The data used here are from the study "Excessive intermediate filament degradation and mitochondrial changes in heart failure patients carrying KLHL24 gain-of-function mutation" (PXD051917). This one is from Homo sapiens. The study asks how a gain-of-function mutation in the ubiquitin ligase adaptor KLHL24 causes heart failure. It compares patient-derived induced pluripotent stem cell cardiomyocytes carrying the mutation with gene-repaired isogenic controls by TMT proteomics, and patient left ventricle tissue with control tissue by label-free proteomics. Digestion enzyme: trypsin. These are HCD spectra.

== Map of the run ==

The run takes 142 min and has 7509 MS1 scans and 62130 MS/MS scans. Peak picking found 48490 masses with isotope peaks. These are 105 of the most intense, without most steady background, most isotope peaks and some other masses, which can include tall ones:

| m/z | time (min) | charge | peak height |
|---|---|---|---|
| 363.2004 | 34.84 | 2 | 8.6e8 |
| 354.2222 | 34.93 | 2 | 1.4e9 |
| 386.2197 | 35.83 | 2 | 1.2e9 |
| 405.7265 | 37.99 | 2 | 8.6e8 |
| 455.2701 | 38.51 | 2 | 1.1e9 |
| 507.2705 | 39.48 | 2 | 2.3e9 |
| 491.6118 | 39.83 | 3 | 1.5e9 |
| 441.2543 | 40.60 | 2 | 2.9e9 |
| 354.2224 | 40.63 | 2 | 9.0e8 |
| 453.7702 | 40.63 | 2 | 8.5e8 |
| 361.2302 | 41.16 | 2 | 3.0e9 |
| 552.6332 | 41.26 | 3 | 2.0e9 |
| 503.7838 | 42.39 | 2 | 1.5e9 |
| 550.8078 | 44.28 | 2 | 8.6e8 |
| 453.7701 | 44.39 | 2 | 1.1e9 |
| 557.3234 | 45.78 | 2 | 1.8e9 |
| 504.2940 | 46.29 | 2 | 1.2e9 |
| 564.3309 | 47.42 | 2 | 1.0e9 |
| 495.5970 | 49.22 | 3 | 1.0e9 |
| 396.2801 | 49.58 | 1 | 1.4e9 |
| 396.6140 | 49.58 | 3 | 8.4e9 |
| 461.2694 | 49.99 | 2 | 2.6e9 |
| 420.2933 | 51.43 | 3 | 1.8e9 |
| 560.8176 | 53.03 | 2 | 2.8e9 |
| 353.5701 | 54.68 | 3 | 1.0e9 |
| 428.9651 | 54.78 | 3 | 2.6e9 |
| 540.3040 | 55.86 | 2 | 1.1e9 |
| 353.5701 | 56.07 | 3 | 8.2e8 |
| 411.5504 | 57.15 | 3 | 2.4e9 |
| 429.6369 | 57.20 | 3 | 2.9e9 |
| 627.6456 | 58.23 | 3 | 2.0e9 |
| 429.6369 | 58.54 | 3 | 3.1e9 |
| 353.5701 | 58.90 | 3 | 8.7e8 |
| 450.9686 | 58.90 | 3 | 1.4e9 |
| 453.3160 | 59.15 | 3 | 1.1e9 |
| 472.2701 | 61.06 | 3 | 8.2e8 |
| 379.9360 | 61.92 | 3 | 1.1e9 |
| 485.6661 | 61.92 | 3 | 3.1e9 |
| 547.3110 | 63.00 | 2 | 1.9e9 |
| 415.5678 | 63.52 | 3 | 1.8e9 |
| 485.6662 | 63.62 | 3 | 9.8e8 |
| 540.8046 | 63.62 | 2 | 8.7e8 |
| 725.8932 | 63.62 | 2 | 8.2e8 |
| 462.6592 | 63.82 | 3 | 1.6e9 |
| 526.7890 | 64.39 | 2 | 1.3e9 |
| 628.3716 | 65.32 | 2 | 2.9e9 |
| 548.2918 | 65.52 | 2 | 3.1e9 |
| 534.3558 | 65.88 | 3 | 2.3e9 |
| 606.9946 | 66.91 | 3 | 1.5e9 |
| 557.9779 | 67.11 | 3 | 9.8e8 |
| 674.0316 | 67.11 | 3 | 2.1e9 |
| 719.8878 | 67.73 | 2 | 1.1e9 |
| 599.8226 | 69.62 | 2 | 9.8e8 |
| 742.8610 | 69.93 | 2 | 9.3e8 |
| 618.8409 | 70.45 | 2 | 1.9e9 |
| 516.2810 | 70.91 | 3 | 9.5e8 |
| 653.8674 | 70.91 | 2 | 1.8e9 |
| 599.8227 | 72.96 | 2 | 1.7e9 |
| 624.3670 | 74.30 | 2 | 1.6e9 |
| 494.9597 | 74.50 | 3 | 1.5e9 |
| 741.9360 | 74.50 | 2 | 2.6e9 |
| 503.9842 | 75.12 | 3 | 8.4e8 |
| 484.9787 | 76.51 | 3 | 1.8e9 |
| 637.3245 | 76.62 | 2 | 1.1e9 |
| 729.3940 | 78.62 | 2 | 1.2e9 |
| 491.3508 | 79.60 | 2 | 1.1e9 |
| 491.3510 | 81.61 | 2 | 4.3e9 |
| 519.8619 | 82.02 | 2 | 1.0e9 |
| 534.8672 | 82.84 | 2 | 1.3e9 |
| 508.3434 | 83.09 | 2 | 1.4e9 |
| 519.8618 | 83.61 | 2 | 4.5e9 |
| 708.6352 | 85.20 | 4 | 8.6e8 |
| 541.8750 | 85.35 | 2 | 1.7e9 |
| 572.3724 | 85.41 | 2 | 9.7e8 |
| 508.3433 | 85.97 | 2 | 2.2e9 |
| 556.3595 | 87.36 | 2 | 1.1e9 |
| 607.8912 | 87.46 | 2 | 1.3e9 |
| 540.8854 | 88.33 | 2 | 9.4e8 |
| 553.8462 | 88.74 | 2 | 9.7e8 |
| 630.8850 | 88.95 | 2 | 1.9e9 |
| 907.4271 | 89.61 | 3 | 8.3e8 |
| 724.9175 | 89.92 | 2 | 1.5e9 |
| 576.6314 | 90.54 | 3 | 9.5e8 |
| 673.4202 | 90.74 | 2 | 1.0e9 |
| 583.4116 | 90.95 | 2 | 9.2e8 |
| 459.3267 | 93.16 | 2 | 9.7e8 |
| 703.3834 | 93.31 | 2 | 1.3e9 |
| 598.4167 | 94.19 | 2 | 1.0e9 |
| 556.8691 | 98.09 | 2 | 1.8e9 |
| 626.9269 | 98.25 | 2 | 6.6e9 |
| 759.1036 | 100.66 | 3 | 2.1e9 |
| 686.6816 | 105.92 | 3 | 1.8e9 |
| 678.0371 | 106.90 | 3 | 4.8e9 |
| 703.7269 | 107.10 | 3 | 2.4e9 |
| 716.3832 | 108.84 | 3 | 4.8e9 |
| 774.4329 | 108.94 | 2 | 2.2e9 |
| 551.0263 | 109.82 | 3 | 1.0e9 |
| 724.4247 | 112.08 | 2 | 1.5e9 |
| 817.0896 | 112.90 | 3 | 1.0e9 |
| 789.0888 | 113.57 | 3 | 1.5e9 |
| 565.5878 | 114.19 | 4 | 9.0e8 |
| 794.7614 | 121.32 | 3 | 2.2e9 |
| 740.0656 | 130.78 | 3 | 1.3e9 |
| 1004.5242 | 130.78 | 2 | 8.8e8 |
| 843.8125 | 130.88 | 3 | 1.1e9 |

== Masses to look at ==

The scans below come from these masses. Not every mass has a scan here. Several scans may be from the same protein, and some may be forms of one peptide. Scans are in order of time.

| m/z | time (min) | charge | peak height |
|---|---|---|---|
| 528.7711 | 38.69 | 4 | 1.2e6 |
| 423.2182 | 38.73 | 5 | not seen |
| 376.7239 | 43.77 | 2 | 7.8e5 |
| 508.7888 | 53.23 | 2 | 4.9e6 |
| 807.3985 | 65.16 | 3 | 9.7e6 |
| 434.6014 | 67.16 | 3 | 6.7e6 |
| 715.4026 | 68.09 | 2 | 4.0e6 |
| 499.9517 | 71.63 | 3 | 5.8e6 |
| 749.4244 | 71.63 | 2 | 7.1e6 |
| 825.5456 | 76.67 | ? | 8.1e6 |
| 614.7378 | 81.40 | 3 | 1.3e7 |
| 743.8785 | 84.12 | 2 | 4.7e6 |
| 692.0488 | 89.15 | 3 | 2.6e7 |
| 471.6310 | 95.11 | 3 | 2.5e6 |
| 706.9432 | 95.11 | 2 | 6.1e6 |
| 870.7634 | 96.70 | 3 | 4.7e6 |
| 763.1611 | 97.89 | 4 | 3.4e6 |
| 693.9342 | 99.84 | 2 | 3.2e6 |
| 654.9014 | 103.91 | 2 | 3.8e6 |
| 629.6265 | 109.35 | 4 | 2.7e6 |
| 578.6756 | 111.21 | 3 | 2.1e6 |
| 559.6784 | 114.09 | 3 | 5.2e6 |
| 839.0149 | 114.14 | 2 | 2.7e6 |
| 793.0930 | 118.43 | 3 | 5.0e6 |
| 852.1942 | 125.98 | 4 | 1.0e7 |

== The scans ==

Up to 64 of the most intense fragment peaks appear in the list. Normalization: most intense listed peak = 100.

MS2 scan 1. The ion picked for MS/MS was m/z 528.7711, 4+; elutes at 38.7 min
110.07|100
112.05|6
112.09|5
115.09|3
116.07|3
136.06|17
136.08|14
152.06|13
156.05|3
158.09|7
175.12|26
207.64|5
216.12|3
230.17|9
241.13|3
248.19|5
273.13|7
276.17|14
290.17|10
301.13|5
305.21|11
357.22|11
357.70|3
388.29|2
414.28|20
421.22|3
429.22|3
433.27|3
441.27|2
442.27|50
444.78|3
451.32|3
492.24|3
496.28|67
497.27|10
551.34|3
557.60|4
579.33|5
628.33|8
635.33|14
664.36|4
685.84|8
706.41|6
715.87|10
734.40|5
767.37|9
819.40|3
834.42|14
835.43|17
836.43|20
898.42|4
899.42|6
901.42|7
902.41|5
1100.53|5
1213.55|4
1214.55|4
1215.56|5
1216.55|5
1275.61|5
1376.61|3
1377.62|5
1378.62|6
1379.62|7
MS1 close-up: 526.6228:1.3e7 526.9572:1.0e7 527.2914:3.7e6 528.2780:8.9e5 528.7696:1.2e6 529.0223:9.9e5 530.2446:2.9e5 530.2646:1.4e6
First choice: (+304.21)-HHYDSDEK(+304.21)SETR (99%)
Annotation: 110.07 -> imm. H, 112.09 -> imm. R-NH3, 136.08 -> imm. Y, 158.09 -> y1-NH3, 175.12 -> y1, 273.13 -> int. HY-CO, 276.17 -> y2, 290.17 -> b2++, 301.13 -> int. HY, 305.21 -> cleaved tag, 414.28 -> a1, 429.22 -> b4++, 442.27 -> b1, 492.24 -> y4, 551.34 -> a2, 557.60 -> y11+++, 579.33 -> b2, 628.33 -> y8++, 685.84 -> y9++, 767.37 -> y10++

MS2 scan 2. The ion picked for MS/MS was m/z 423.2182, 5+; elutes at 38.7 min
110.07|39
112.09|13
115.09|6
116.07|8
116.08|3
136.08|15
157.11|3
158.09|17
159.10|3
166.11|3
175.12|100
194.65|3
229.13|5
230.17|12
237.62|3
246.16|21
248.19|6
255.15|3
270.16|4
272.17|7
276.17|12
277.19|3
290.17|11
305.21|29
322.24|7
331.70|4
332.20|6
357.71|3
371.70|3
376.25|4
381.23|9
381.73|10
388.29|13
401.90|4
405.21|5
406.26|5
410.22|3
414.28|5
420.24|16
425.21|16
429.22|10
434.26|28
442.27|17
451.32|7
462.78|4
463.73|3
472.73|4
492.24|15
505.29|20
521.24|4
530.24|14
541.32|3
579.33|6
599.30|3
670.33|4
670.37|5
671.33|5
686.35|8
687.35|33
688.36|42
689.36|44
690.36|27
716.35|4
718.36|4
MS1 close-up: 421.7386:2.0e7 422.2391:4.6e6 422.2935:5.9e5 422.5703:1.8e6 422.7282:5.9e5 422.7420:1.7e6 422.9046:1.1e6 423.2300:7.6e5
Same neutral mass as scan 1, at another charge and at about the same time. The peaks in common include that scan's b1, b2, b2++, b4++, y1, y2 and y4.
First choice: (+304.21)-HHYDSDEK(+304.21)SETR (99%)
Annotation: 110.07 -> imm. H, 112.09 -> imm. R-NH3, 136.08 -> imm. Y, 157.11 -> y1-H2O, 158.09 -> y1-NH3, 175.12 -> y1, 237.62 -> y4-H2O++, 276.17 -> y2, 290.17 -> b2++, 305.21 -> cleaved tag, 371.70 -> b3++, 405.21 -> y3, 414.28 -> a1, 429.22 -> b4++, 442.27 -> b1, 462.78 -> y5++, 463.73 -> b5-H2O++, 472.73 -> b5++, 492.24 -> y4, 521.24 -> b6-H2O++, 530.24 -> b6++, 579.33 -> b2

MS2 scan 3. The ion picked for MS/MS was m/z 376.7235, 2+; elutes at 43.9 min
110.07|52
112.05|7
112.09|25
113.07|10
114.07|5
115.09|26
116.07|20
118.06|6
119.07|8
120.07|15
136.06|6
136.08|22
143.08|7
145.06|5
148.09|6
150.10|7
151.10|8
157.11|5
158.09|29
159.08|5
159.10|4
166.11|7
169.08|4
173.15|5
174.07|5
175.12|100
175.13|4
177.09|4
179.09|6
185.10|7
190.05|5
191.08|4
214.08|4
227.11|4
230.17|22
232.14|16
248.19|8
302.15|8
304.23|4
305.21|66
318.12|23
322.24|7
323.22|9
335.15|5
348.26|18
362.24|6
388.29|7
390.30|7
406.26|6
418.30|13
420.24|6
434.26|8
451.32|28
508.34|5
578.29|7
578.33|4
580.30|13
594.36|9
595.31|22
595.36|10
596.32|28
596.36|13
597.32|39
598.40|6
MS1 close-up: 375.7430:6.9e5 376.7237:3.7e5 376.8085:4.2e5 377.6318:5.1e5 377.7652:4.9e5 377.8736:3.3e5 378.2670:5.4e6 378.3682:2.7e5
First choice: unassigned

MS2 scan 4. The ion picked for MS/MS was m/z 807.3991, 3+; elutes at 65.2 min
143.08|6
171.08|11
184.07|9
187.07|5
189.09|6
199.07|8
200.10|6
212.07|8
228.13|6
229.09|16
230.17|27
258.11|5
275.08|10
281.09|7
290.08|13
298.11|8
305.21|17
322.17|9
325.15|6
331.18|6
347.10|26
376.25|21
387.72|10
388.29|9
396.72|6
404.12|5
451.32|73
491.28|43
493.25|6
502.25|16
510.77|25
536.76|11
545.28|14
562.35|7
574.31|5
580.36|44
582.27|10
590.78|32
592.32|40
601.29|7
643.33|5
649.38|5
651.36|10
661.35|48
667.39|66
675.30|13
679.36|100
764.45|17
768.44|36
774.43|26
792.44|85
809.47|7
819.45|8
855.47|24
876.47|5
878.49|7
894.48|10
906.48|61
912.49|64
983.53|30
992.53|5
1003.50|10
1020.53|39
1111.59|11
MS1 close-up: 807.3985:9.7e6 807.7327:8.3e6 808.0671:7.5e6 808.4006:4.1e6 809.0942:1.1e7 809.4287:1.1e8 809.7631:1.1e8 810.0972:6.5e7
First choice: (+304.21)-ADTSLNNC(+57.02)EGAAGSTSEK(+304.21) (99%)
Annotation: 143.08 -> int. AA, 171.08 -> int. TS-H2O, 187.07 -> int. EG, 189.09 -> int. TS, 200.10 -> int. GAA, 228.13 -> int. LN, 229.09 -> int. NN, 258.11 -> int. EGA, 275.08 -> int. NC(+57.02), 290.08 -> int. C(+57.02)E, 305.21 -> cleaved tag, 347.10 -> int. C(+57.02)EG, 376.25 -> b1, 404.12 -> int. NC(+57.02)E, 451.32 -> y1, 491.28 -> b2, 562.35 -> y2-H2O, 574.31 -> b3-H2O, 580.36 -> y2, 592.32 -> b3, 649.38 -> y3-H2O, 651.36 -> a4, 661.35 -> b4-H2O, 667.39 -> y3, 679.36 -> b4, 764.45 -> a5, 768.44 -> y4, 774.43 -> b5-H2O, 792.44 -> b5, 855.47 -> y5, 878.49 -> a6, 894.48 -> y6-H2O, 906.48 -> b6, 912.49 -> y6, 983.53 -> y7, 992.53 -> a7, 1003.50 -> b7-NH3, 1020.53 -> b7, 1111.59 -> y9

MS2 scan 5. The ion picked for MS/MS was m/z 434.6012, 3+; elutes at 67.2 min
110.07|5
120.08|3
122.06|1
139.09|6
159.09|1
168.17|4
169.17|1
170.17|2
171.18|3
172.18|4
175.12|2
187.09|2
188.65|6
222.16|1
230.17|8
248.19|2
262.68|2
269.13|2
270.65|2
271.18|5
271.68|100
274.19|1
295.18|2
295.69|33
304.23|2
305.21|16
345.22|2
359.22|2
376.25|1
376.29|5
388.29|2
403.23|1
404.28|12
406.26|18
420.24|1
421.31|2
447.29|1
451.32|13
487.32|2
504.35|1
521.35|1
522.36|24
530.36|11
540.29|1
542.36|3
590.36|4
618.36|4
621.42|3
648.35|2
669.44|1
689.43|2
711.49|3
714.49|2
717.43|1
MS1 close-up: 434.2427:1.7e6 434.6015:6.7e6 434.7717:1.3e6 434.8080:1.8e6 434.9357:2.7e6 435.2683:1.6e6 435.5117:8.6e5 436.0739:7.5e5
First choice: no reliable match

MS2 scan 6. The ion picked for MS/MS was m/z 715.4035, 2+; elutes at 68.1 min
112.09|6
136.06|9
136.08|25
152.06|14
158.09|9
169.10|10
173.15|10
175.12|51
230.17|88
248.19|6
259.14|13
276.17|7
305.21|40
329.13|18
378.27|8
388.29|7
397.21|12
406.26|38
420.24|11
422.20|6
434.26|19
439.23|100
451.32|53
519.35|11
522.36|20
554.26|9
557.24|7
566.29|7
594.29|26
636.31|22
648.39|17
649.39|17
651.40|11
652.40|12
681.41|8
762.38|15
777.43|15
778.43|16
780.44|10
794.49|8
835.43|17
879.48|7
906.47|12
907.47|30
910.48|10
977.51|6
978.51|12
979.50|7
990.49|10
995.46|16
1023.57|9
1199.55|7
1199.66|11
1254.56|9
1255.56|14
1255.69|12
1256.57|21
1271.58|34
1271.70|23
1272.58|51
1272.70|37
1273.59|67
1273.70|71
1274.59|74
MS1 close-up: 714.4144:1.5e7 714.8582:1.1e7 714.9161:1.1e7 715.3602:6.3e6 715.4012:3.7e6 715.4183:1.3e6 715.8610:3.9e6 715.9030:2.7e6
First choice: (+304.21)-DTDLTEK(+304.21) (90%)
Annotation: 305.21 -> cleaved tag, 420.24 -> b1, 451.32 -> y1, 636.31 -> b3, 681.41 -> y3, 794.49 -> y4
Likely also present: (+304.21)-EC(+57.02)PAIDYTR (2+), giving 175.12 -> y1, 276.17 -> y2, 439.23 -> y3, 554.26 -> y4, 594.29 -> b2, 762.38 -> b4, 835.43 -> y7, 990.49 -> b6, 995.46 -> y8

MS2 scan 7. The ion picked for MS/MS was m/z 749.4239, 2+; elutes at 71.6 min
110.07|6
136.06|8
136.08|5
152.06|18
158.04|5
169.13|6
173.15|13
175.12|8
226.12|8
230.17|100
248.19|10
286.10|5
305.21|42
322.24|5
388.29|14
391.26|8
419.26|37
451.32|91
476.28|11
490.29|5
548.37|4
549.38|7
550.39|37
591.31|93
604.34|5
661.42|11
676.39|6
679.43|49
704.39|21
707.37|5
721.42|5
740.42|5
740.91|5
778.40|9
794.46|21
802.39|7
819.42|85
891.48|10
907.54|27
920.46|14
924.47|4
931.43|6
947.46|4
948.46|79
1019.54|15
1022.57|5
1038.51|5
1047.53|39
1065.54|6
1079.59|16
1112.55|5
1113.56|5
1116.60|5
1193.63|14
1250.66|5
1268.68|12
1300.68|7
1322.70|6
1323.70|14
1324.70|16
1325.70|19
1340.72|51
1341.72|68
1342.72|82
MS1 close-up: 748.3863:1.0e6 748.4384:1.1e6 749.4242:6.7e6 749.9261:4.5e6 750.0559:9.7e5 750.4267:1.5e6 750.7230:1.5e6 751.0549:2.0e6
First choice: (+304.21)-NGDLDEVK(+304.21) (99%)
Annotation: 305.21 -> cleaved tag, 391.26 -> a1, 419.26 -> b1, 451.32 -> y1, 476.28 -> b2, 550.39 -> y2, 591.31 -> b3, 661.42 -> y3-H2O, 676.39 -> a4, 679.43 -> y3, 704.39 -> b4, 740.42 -> precursor-H2O++, 740.91 -> precursor-NH3++, 794.46 -> y4, 802.39 -> b5-NH3, 819.42 -> b5, 907.54 -> y5, 920.46 -> a6, 931.43 -> b6-NH3, 948.46 -> b6, 1019.54 -> a7, 1022.57 -> y6, 1047.53 -> b7, 1079.59 -> y7
Likely also present: (+304.21)-ANNSQEPSPQLASSVASTR (3+), giving 175.12 -> y1, 490.29 -> b2, 604.34 -> b3, 707.37 -> y7, 778.40 -> y8, 891.48 -> y9, 1116.60 -> y11, 1300.68 -> y13

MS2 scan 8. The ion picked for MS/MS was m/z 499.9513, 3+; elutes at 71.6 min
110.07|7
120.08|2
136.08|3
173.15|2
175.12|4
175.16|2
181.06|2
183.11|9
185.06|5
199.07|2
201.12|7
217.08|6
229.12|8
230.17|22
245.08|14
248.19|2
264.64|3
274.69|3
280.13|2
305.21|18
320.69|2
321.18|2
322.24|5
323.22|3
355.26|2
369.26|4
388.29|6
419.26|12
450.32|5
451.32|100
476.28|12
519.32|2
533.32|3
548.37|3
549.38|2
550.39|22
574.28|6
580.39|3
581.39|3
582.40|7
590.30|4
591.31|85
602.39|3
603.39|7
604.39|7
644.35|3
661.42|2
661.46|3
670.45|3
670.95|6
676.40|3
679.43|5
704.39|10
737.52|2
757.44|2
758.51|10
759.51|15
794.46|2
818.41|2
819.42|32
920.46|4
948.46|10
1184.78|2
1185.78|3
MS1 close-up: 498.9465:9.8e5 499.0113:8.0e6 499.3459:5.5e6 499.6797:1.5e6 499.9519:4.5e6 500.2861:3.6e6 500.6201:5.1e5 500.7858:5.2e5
Same neutral mass as scan 7, in a different charge state and at about the same time. Shared peaks include scan 7's b3, b4, b5, b6, y1, y2, y3 and y4.
First choice: (+304.21)-NGDLDEVK(+304.21) (99%)
Annotation: 201.12 -> int. DL-CO, 217.08 -> int. DE-CO, 229.12 -> int. DL, 245.08 -> int. DE, 305.21 -> cleaved tag, 419.26 -> b1, 451.32 -> y1, 476.28 -> b2, 550.39 -> y2, 574.28 -> b3-NH3, 591.31 -> b3, 661.42 -> y3-H2O, 676.40 -> a4, 679.43 -> y3, 704.39 -> b4, 794.46 -> y4, 819.42 -> b5, 920.46 -> a6, 948.46 -> b6

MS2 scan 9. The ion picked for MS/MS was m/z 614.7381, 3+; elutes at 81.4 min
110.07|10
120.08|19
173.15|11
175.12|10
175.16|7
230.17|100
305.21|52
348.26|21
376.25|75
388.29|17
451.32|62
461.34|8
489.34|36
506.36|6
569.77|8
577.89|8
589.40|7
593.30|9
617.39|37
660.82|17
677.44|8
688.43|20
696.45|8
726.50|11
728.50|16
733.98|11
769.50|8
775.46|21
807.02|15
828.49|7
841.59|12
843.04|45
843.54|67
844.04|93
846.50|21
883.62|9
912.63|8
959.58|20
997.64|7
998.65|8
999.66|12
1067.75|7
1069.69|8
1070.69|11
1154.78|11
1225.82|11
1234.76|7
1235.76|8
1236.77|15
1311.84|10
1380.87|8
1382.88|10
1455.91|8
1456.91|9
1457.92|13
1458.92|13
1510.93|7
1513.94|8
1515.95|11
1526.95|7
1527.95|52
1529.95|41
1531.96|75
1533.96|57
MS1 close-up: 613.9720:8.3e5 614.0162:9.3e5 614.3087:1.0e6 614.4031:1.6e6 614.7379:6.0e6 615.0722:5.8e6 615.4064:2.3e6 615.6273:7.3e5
First choice: unassigned

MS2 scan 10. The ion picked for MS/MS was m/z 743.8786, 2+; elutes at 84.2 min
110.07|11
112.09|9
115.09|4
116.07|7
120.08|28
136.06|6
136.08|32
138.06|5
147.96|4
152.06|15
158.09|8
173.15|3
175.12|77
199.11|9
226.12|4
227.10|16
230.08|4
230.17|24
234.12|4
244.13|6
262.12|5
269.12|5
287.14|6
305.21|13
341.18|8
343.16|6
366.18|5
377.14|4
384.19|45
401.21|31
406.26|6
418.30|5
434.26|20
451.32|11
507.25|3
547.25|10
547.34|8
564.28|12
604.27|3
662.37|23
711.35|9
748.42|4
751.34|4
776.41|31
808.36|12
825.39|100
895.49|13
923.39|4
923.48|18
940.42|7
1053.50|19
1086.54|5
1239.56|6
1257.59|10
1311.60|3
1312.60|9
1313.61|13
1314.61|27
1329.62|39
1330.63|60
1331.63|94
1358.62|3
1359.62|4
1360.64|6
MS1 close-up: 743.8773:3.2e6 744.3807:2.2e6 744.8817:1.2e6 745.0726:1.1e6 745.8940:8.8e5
First choice: (+304.21)-EIDNFYPER (99%)
Annotation: 112.09 -> imm. R-NH3, 120.08 -> imm. F, 136.08 -> imm. Y, 158.09 -> y1-NH3, 175.12 -> y1, 199.11 -> int. PE-CO, 227.10 -> int. PE, 230.08 -> int. DN, 234.12 -> int. NF-CO, 262.12 -> int. NF, 287.14 -> y2-NH3, 305.21 -> cleaved tag, 343.16 -> int. IDN, 377.14 -> int. DNF, 384.19 -> y3-NH3, 401.21 -> y3, 406.26 -> a1, 434.26 -> b1, 547.25 -> y4-NH3, 547.34 -> b2, 564.28 -> y4, 662.37 -> b3, 711.35 -> y5, 748.42 -> a4, 776.41 -> b4, 808.36 -> y6-NH3, 825.39 -> y6, 895.49 -> a5, 923.39 -> y7-NH3, 923.48 -> b5, 940.42 -> y7, 1053.50 -> y8, 1086.54 -> b6

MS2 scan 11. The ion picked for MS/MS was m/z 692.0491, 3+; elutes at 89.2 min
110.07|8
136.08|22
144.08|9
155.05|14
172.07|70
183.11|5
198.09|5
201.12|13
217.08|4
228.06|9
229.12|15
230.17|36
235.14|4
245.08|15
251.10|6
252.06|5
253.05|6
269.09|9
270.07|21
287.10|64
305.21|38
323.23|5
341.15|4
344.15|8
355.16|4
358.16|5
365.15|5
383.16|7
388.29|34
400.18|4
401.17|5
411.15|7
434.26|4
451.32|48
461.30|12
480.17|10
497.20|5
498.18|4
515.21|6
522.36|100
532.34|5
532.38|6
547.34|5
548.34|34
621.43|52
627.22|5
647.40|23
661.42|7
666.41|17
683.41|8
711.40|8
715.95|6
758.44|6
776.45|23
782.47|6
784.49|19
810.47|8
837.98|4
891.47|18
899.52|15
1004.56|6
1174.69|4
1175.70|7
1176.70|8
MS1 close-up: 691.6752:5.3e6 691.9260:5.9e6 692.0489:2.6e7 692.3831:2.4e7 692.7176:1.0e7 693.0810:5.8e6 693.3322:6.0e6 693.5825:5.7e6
First choice: NGDLDEVK(+304.21)DYVAK(+304.21) (99%)
Annotation: 136.08 -> imm. Y, 144.08 -> a2, 155.05 -> b2-NH3, 172.07 -> b2, 201.12 -> int. DL-CO, 217.08 -> int. DE-CO, 229.12 -> int. DL, 245.08 -> int. DE, 269.09 -> b3-H2O, 270.07 -> b3-NH3, 287.10 -> b3, 305.21 -> cleaved tag, 344.15 -> int. DLD, 358.16 -> int. LDE, 383.16 -> b4-NH3, 400.18 -> b4, 401.17 -> int. GDLD, 451.32 -> y1, 497.20 -> b5-H2O, 498.18 -> b5-NH3, 515.21 -> b5, 522.36 -> y2, 532.38 -> int. VK(+304.21), 548.34 -> int. K(+304.21)D, 621.43 -> y3, 627.22 -> b6-NH3, 647.40 -> int. VK(+304.21)D, 661.42 -> int. EVK(+304.21), 666.41 -> y6++, 711.40 -> int. K(+304.21)DY, 715.95 -> y7++, 776.45 -> int. DEVK(+304.21), 784.49 -> y4, 810.47 -> int. VK(+304.21)DY, 837.98 -> y9++, 899.52 -> y5

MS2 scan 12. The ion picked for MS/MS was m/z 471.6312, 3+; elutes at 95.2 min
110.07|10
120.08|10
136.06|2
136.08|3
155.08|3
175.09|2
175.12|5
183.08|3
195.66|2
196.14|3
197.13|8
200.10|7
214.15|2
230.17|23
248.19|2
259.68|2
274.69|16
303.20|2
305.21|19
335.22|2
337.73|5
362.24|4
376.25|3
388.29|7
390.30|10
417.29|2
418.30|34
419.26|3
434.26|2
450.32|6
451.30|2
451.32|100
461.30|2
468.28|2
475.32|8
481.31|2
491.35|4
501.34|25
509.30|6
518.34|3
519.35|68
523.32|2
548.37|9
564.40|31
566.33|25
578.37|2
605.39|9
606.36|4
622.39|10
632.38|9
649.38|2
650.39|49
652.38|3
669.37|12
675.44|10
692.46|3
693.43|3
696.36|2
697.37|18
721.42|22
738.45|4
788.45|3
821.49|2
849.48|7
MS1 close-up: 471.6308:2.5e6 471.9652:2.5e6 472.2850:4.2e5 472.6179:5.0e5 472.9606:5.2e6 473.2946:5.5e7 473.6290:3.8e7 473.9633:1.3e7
First choice: (+304.21)-LTMAQLK(+304.21) (99%)
Annotation: 200.10 -> int. AQ, 305.21 -> cleaved tag, 390.30 -> a1, 418.30 -> b1, 451.32 -> y1, 491.35 -> a2, 501.34 -> b2-H2O, 519.35 -> b2, 564.40 -> y2, 622.39 -> a3, 632.38 -> b3-H2O, 650.39 -> b3, 675.44 -> y3-NH3, 692.46 -> y3, 693.43 -> a4, 721.42 -> b4, 821.49 -> a5, 849.48 -> b5

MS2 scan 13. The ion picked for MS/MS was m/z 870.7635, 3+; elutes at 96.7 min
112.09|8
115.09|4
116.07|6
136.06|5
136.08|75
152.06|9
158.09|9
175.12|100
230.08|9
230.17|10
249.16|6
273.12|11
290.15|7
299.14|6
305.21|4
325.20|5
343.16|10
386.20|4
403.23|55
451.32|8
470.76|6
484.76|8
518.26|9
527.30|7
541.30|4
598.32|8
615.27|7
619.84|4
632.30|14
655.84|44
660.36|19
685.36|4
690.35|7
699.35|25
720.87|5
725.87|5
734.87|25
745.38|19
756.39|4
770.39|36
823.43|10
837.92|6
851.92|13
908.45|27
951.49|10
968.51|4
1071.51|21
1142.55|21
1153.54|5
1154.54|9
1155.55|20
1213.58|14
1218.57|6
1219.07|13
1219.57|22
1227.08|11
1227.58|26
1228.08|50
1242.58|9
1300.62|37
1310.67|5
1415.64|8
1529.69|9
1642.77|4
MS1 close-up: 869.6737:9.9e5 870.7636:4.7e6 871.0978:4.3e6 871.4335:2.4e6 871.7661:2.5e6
First choice: (+304.21)-SREYQLNDSAAYYLNDLDR (99%)
Annotation: 112.09 -> imm. R-NH3, 136.08 -> imm. Y, 158.09 -> y1-NH3, 175.12 -> y1, 230.08 -> int. ND, 273.12 -> y2-NH3, 290.15 -> y2, 305.21 -> cleaved tag, 343.16 -> int. LND, 386.20 -> y3-NH3, 403.23 -> y3, 484.76 -> b5++, 518.26 -> y4, 541.30 -> b6++, 598.32 -> b7++, 615.27 -> y5-NH3, 632.30 -> y5, 655.84 -> b8++, 660.36 -> b3-NH3, 690.35 -> b9-H2O++, 699.35 -> b9++, 725.87 -> b10-H2O++, 734.87 -> b10++, 745.38 -> y6, 770.39 -> b11++, 823.43 -> b4-NH3, 851.92 -> b12++, 908.45 -> y7, 951.49 -> b5-NH3, 968.51 -> b5, 1071.51 -> y8, 1142.55 -> y9, 1213.58 -> y10, 1300.62 -> y11, 1310.67 -> b8, 1415.64 -> y12, 1529.69 -> y13, 1642.77 -> y14

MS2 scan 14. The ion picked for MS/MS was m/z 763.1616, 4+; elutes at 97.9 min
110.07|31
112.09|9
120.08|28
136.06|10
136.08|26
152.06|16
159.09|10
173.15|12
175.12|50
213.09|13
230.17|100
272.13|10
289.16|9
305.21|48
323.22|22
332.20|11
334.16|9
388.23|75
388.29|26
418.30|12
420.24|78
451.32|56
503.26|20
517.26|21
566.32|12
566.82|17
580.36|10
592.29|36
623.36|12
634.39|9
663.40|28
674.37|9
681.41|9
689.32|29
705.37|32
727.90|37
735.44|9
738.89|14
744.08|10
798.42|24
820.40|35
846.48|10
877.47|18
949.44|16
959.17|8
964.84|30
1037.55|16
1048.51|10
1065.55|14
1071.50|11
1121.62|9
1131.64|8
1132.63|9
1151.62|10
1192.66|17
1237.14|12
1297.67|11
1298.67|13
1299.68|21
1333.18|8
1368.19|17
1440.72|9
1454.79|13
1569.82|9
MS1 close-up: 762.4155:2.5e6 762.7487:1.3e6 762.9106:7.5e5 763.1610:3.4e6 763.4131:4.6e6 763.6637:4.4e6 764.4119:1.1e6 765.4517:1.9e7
First choice: (+304.21)-N(+0.98)GDLDEVK(+304.21)DYVAK(+304.21)GEDVNR (99%)
Annotation: 112.09 -> imm. R-NH3, 136.08 -> imm. Y, 175.12 -> y1, 272.13 -> y2-NH3, 289.16 -> y2, 305.21 -> cleaved tag, 388.23 -> y3, 420.24 -> b1, 503.26 -> y4, 592.29 -> b3, 689.32 -> y6, 705.37 -> b4, 727.90 -> y10++, 744.08 -> y14+++, 798.42 -> b9++, 820.40 -> b5, 877.47 -> y18+++, 949.44 -> b6, 959.17 -> b18+++, 1048.51 -> b7, 1121.62 -> y7, 1192.66 -> y8, 1454.79 -> y10, 1569.82 -> y11

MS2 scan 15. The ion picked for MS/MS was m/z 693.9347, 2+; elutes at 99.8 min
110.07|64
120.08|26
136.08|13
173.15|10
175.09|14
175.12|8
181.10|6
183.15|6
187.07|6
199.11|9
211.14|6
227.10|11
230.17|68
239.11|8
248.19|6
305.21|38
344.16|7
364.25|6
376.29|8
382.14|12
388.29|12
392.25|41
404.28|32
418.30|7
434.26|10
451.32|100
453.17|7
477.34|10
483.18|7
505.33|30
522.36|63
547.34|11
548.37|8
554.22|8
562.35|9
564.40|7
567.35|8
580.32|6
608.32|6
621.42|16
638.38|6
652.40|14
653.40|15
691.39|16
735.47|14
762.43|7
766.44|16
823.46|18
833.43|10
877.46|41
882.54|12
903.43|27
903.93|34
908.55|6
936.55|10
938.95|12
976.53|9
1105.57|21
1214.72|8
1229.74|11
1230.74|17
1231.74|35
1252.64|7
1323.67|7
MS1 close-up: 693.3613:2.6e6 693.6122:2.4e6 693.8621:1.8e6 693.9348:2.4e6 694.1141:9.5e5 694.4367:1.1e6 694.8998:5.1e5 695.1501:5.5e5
First choice: (+304.21)-SIFNGLK(+304.21) (99%)
Annotation: 120.08 -> imm. F, 305.21 -> cleaved tag, 364.25 -> a1, 392.25 -> b1, 451.32 -> y1, 477.34 -> a2, 505.33 -> b2, 564.40 -> y2, 621.42 -> y3, 652.40 -> b3, 735.47 -> y4, 766.44 -> b4, 823.46 -> b5, 882.54 -> y5, 908.55 -> a6, 936.55 -> b6
Likely also present: (+304.21)-VTGEADVEFATHEDAVAAMAK(+304.21) (4+), giving 522.36 -> y2, 562.35 -> b3, 653.40 -> y3, 691.39 -> b4, 762.43 -> b5, 877.46 -> b6, 976.53 -> b7, 1105.57 -> b8, 1252.64 -> b9, 1323.67 -> b10

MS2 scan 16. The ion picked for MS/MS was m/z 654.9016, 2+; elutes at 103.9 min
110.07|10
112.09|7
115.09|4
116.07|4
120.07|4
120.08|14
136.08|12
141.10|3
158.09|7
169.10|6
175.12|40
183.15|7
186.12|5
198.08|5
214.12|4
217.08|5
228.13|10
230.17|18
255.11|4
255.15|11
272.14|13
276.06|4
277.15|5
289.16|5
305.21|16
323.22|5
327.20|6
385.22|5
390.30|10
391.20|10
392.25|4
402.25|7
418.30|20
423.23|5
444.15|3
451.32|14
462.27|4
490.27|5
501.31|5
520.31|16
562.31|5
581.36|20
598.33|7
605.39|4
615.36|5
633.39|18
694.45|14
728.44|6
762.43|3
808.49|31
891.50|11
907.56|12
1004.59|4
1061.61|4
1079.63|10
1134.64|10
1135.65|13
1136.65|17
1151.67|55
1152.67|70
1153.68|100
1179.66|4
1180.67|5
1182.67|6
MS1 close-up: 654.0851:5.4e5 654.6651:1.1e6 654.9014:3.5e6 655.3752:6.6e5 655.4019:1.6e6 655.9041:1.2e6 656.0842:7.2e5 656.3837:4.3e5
First choice: (+304.21)-LYLNVLNR (99%)
Annotation: 112.09 -> imm. R-NH3, 136.08 -> imm. Y, 158.09 -> y1-NH3, 175.12 -> y1, 272.14 -> y2-NH3, 289.16 -> y2, 305.21 -> cleaved tag, 327.20 -> int. LNV, 385.22 -> y3-NH3, 390.30 -> a1, 391.20 -> int. YLN, 402.25 -> y3, 418.30 -> b1, 490.27 -> int. YLNV, 501.31 -> y4, 581.36 -> b2, 598.33 -> y5-NH3, 615.36 -> y5, 694.45 -> b3, 728.44 -> y6, 808.49 -> b4, 891.50 -> y7, 907.56 -> b5

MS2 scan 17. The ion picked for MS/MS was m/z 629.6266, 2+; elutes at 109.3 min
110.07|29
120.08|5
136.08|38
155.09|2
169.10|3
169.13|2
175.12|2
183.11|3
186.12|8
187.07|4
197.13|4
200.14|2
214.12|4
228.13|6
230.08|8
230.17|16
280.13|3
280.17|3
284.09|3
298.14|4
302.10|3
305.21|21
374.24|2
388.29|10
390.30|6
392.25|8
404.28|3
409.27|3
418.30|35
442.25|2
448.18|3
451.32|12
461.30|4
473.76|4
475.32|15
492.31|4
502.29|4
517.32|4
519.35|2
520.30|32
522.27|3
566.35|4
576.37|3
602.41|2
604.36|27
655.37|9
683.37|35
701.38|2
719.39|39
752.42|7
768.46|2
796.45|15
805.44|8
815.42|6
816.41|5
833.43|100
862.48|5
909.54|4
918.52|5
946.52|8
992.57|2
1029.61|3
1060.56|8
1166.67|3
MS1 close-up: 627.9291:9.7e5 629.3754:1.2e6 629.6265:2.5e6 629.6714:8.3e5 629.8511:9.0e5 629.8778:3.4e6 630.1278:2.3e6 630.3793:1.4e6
First choice: no reliable match

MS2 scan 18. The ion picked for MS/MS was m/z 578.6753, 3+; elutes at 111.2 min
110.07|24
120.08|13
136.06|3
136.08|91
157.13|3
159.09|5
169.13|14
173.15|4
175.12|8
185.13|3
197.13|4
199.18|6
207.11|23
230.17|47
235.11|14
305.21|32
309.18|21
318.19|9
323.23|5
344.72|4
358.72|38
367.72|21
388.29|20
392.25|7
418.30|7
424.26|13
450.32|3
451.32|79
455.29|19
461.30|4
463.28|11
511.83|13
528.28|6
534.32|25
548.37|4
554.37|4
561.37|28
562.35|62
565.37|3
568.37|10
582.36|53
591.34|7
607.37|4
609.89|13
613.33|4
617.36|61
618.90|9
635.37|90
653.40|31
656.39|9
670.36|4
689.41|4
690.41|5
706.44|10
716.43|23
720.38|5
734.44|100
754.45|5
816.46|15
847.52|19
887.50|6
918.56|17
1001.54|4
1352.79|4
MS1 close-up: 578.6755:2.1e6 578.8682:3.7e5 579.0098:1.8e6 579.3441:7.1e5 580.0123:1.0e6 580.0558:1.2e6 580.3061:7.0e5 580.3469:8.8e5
First choice: (+304.21)-SAATVLAYAMK(+304.21) (99%)
Annotation: 136.08 -> imm. Y, 157.13 -> int. LA-CO, 185.13 -> int. LA, 207.11 -> int. AY-CO, 235.11 -> int. AY, 305.21 -> cleaved tag, 392.25 -> b1, 451.32 -> y1, 463.28 -> b2, 534.32 -> b3, 582.36 -> y2, 607.37 -> a4, 617.36 -> b4-H2O, 635.37 -> b4, 653.40 -> y3, 706.44 -> a5, 716.43 -> b5-H2O, 734.44 -> b5, 816.46 -> y4, 847.52 -> b6, 887.50 -> y5, 918.56 -> b7

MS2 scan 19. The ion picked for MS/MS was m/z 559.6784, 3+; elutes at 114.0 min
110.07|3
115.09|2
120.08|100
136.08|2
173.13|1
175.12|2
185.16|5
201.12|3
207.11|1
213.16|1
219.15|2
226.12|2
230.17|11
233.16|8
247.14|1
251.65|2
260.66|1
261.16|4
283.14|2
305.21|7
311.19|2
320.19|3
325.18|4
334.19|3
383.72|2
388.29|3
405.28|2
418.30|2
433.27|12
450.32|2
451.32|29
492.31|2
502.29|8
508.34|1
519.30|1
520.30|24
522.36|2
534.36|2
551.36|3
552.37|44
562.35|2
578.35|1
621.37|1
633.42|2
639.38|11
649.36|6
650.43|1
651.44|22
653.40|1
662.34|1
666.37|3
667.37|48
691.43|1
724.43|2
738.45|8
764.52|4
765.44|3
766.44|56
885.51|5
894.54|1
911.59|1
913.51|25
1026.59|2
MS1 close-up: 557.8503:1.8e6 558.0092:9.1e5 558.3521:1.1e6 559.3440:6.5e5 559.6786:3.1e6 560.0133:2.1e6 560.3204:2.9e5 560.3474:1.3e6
First choice: (+304.21)-QSFVFIVTK(+304.21) (99%)
Annotation: 120.08 -> imm. F, 173.13 -> int. VT-CO, 185.16 -> int. IV-CO, 201.12 -> int. VT, 213.16 -> int. IV, 219.15 -> int. FV-CO, 233.16 -> int. FI-CO, 247.14 -> int. FV, 261.16 -> int. FI, 305.21 -> cleaved tag, 405.28 -> a1, 433.27 -> b1, 451.32 -> y1, 492.31 -> a2, 502.29 -> b2-H2O, 520.30 -> b2, 534.36 -> y2-H2O, 552.37 -> y2, 633.42 -> y3-H2O, 639.38 -> a3, 649.36 -> b3-H2O, 651.44 -> y3, 667.37 -> b3, 738.45 -> a4, 764.52 -> y4, 766.44 -> b4, 885.51 -> a5, 911.59 -> y5, 913.51 -> b5, 1026.59 -> b6

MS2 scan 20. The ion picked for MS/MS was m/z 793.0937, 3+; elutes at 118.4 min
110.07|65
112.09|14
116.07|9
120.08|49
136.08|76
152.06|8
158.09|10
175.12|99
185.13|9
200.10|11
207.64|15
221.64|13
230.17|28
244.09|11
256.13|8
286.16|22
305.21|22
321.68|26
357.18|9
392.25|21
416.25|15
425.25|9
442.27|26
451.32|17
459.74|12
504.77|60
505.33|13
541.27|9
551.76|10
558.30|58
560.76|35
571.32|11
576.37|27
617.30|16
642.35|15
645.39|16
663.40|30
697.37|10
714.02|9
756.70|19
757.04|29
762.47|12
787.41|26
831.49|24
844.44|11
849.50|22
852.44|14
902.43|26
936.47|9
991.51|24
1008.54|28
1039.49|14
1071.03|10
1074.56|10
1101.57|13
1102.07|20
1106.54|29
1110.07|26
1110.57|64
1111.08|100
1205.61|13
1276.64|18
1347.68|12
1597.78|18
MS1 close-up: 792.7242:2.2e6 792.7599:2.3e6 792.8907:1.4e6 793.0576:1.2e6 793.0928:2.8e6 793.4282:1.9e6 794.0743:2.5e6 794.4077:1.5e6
First choice: (+304.21)-SLASVSYAAVDFFRPSAQR selected as M+1 (99%)
Annotation: 112.09 -> imm. R-NH3, 120.08 -> imm. F, 136.08 -> imm. Y, 158.09 -> y1-NH3, 175.12 -> y1, 185.13 -> int. LA, 200.10 -> int. AQ, 256.13 -> int. PSA, 305.21 -> cleaved tag, 357.18 -> int. AAVD, 392.25 -> b1, 504.77 -> y8++, 505.33 -> b2, 541.27 -> y5-NH3, 558.30 -> y5, 576.37 -> b3, 645.39 -> b4-H2O, 663.40 -> b4, 697.37 -> y6-NH3, 762.47 -> b5, 831.49 -> b6-H2O, 844.44 -> y7-NH3, 849.50 -> b6, 936.47 -> y17++, 991.51 -> y8-NH3, 1008.54 -> y8, 1106.54 -> y9-NH3, 1205.61 -> y10-NH3, 1276.64 -> y11-NH3, 1347.68 -> y12-NH3, 1597.78 -> y14-NH3

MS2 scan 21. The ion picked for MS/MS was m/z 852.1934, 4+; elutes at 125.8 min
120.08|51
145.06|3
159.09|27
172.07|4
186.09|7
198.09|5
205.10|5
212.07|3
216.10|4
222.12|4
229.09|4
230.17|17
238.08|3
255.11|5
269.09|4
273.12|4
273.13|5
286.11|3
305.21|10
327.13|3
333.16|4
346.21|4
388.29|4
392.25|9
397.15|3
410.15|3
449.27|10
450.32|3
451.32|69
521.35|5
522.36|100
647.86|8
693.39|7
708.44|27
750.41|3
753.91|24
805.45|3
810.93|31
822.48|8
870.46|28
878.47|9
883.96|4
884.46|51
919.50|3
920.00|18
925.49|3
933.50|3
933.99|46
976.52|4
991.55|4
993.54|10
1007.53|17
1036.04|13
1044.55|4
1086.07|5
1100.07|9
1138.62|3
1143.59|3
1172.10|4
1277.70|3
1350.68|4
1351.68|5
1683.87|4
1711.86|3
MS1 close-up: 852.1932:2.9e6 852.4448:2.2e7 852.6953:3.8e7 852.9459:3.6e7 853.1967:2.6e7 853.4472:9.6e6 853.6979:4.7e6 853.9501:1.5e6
First choice: none found

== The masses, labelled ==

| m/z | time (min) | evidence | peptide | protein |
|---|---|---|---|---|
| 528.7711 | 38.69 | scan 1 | (+304.21)-HHYDSDEK(+304.21)SETR | DDX50 |
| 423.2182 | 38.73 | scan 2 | (+304.21)-HHYDSDEK(+304.21)SETR | DDX50 |
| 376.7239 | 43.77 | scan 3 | unknown | - |
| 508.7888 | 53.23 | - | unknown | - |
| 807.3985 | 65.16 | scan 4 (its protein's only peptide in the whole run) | (+304.21)-ADTSLNNC(+57.02)EGAAGSTSEK(+304.21) | ZFAND5 (rests on one peptide) |
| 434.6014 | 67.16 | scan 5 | unknown | - |
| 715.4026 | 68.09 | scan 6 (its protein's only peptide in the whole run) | (+304.21)-DTDLTEK(+304.21) | PGAP3 (rests on one peptide) |
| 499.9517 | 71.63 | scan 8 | (+304.21)-NGDLDEVK(+304.21) | MTPN |
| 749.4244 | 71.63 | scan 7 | (+304.21)-NGDLDEVK(+304.21) | MTPN |
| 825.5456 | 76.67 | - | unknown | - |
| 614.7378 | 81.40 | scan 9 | unknown | - |
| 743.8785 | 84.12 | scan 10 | (+304.21)-EIDNFYPER | SSH3 |
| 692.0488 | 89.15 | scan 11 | NGDLDEVK(+304.21)DYVAK(+304.21) | MTPN |
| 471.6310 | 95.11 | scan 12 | (+304.21)-LTMAQLK(+304.21) | SRP72 |
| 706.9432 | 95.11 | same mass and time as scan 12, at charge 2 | (+304.21)-LTMAQLK(+304.21) | SRP72 |
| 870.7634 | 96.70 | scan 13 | (+304.21)-SREYQLNDSAAYYLNDLDR | GNAI1 |
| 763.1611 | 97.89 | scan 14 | (+304.21)-N(+0.98)GDLDEVK(+304.21)DYVAK(+304.21)GEDVNR | MTPN |
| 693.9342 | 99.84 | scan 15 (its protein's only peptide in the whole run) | (+304.21)-SIFNGLK(+304.21) | CRPPA (rests on one peptide) |
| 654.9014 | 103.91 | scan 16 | (+304.21)-LYLNVLNR | PMPCA |
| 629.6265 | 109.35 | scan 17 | unknown | - |
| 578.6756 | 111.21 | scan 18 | (+304.21)-SAATVLAYAMK(+304.21) | SSH3 |
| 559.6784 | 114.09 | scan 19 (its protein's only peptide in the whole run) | (+304.21)-QSFVFIVTK(+304.21) | PPCS (rests on one peptide) |
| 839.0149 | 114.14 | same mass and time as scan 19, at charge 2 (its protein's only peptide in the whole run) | (+304.21)-QSFVFIVTK(+304.21) | PPCS (rests on one peptide) |
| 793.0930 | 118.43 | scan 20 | (+304.21)-SLASVSYAAVDFFRPSAQR selected as M+1 | DDX50 |
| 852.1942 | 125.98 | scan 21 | unknown | - |

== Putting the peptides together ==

- Scans 1, 2 and 20: 2 peptides of ATP-dependent RNA helicase DDX50 (DDX50, Q9BQ39). These scans cover residues 37-48 and 533-551 of its 737 residues.
- Scans 7, 8, 11 and 14: 3 peptides of Myotrophin (MTPN, P58546). These scans cover residues 12-30 of its 118 residues.
- Scans 10 and 18: 2 peptides of Protein phosphatase Slingshot homolog 3 (SSH3, Q8TE77). These scans cover residues 364-372 and 420-430 of its 659 residues.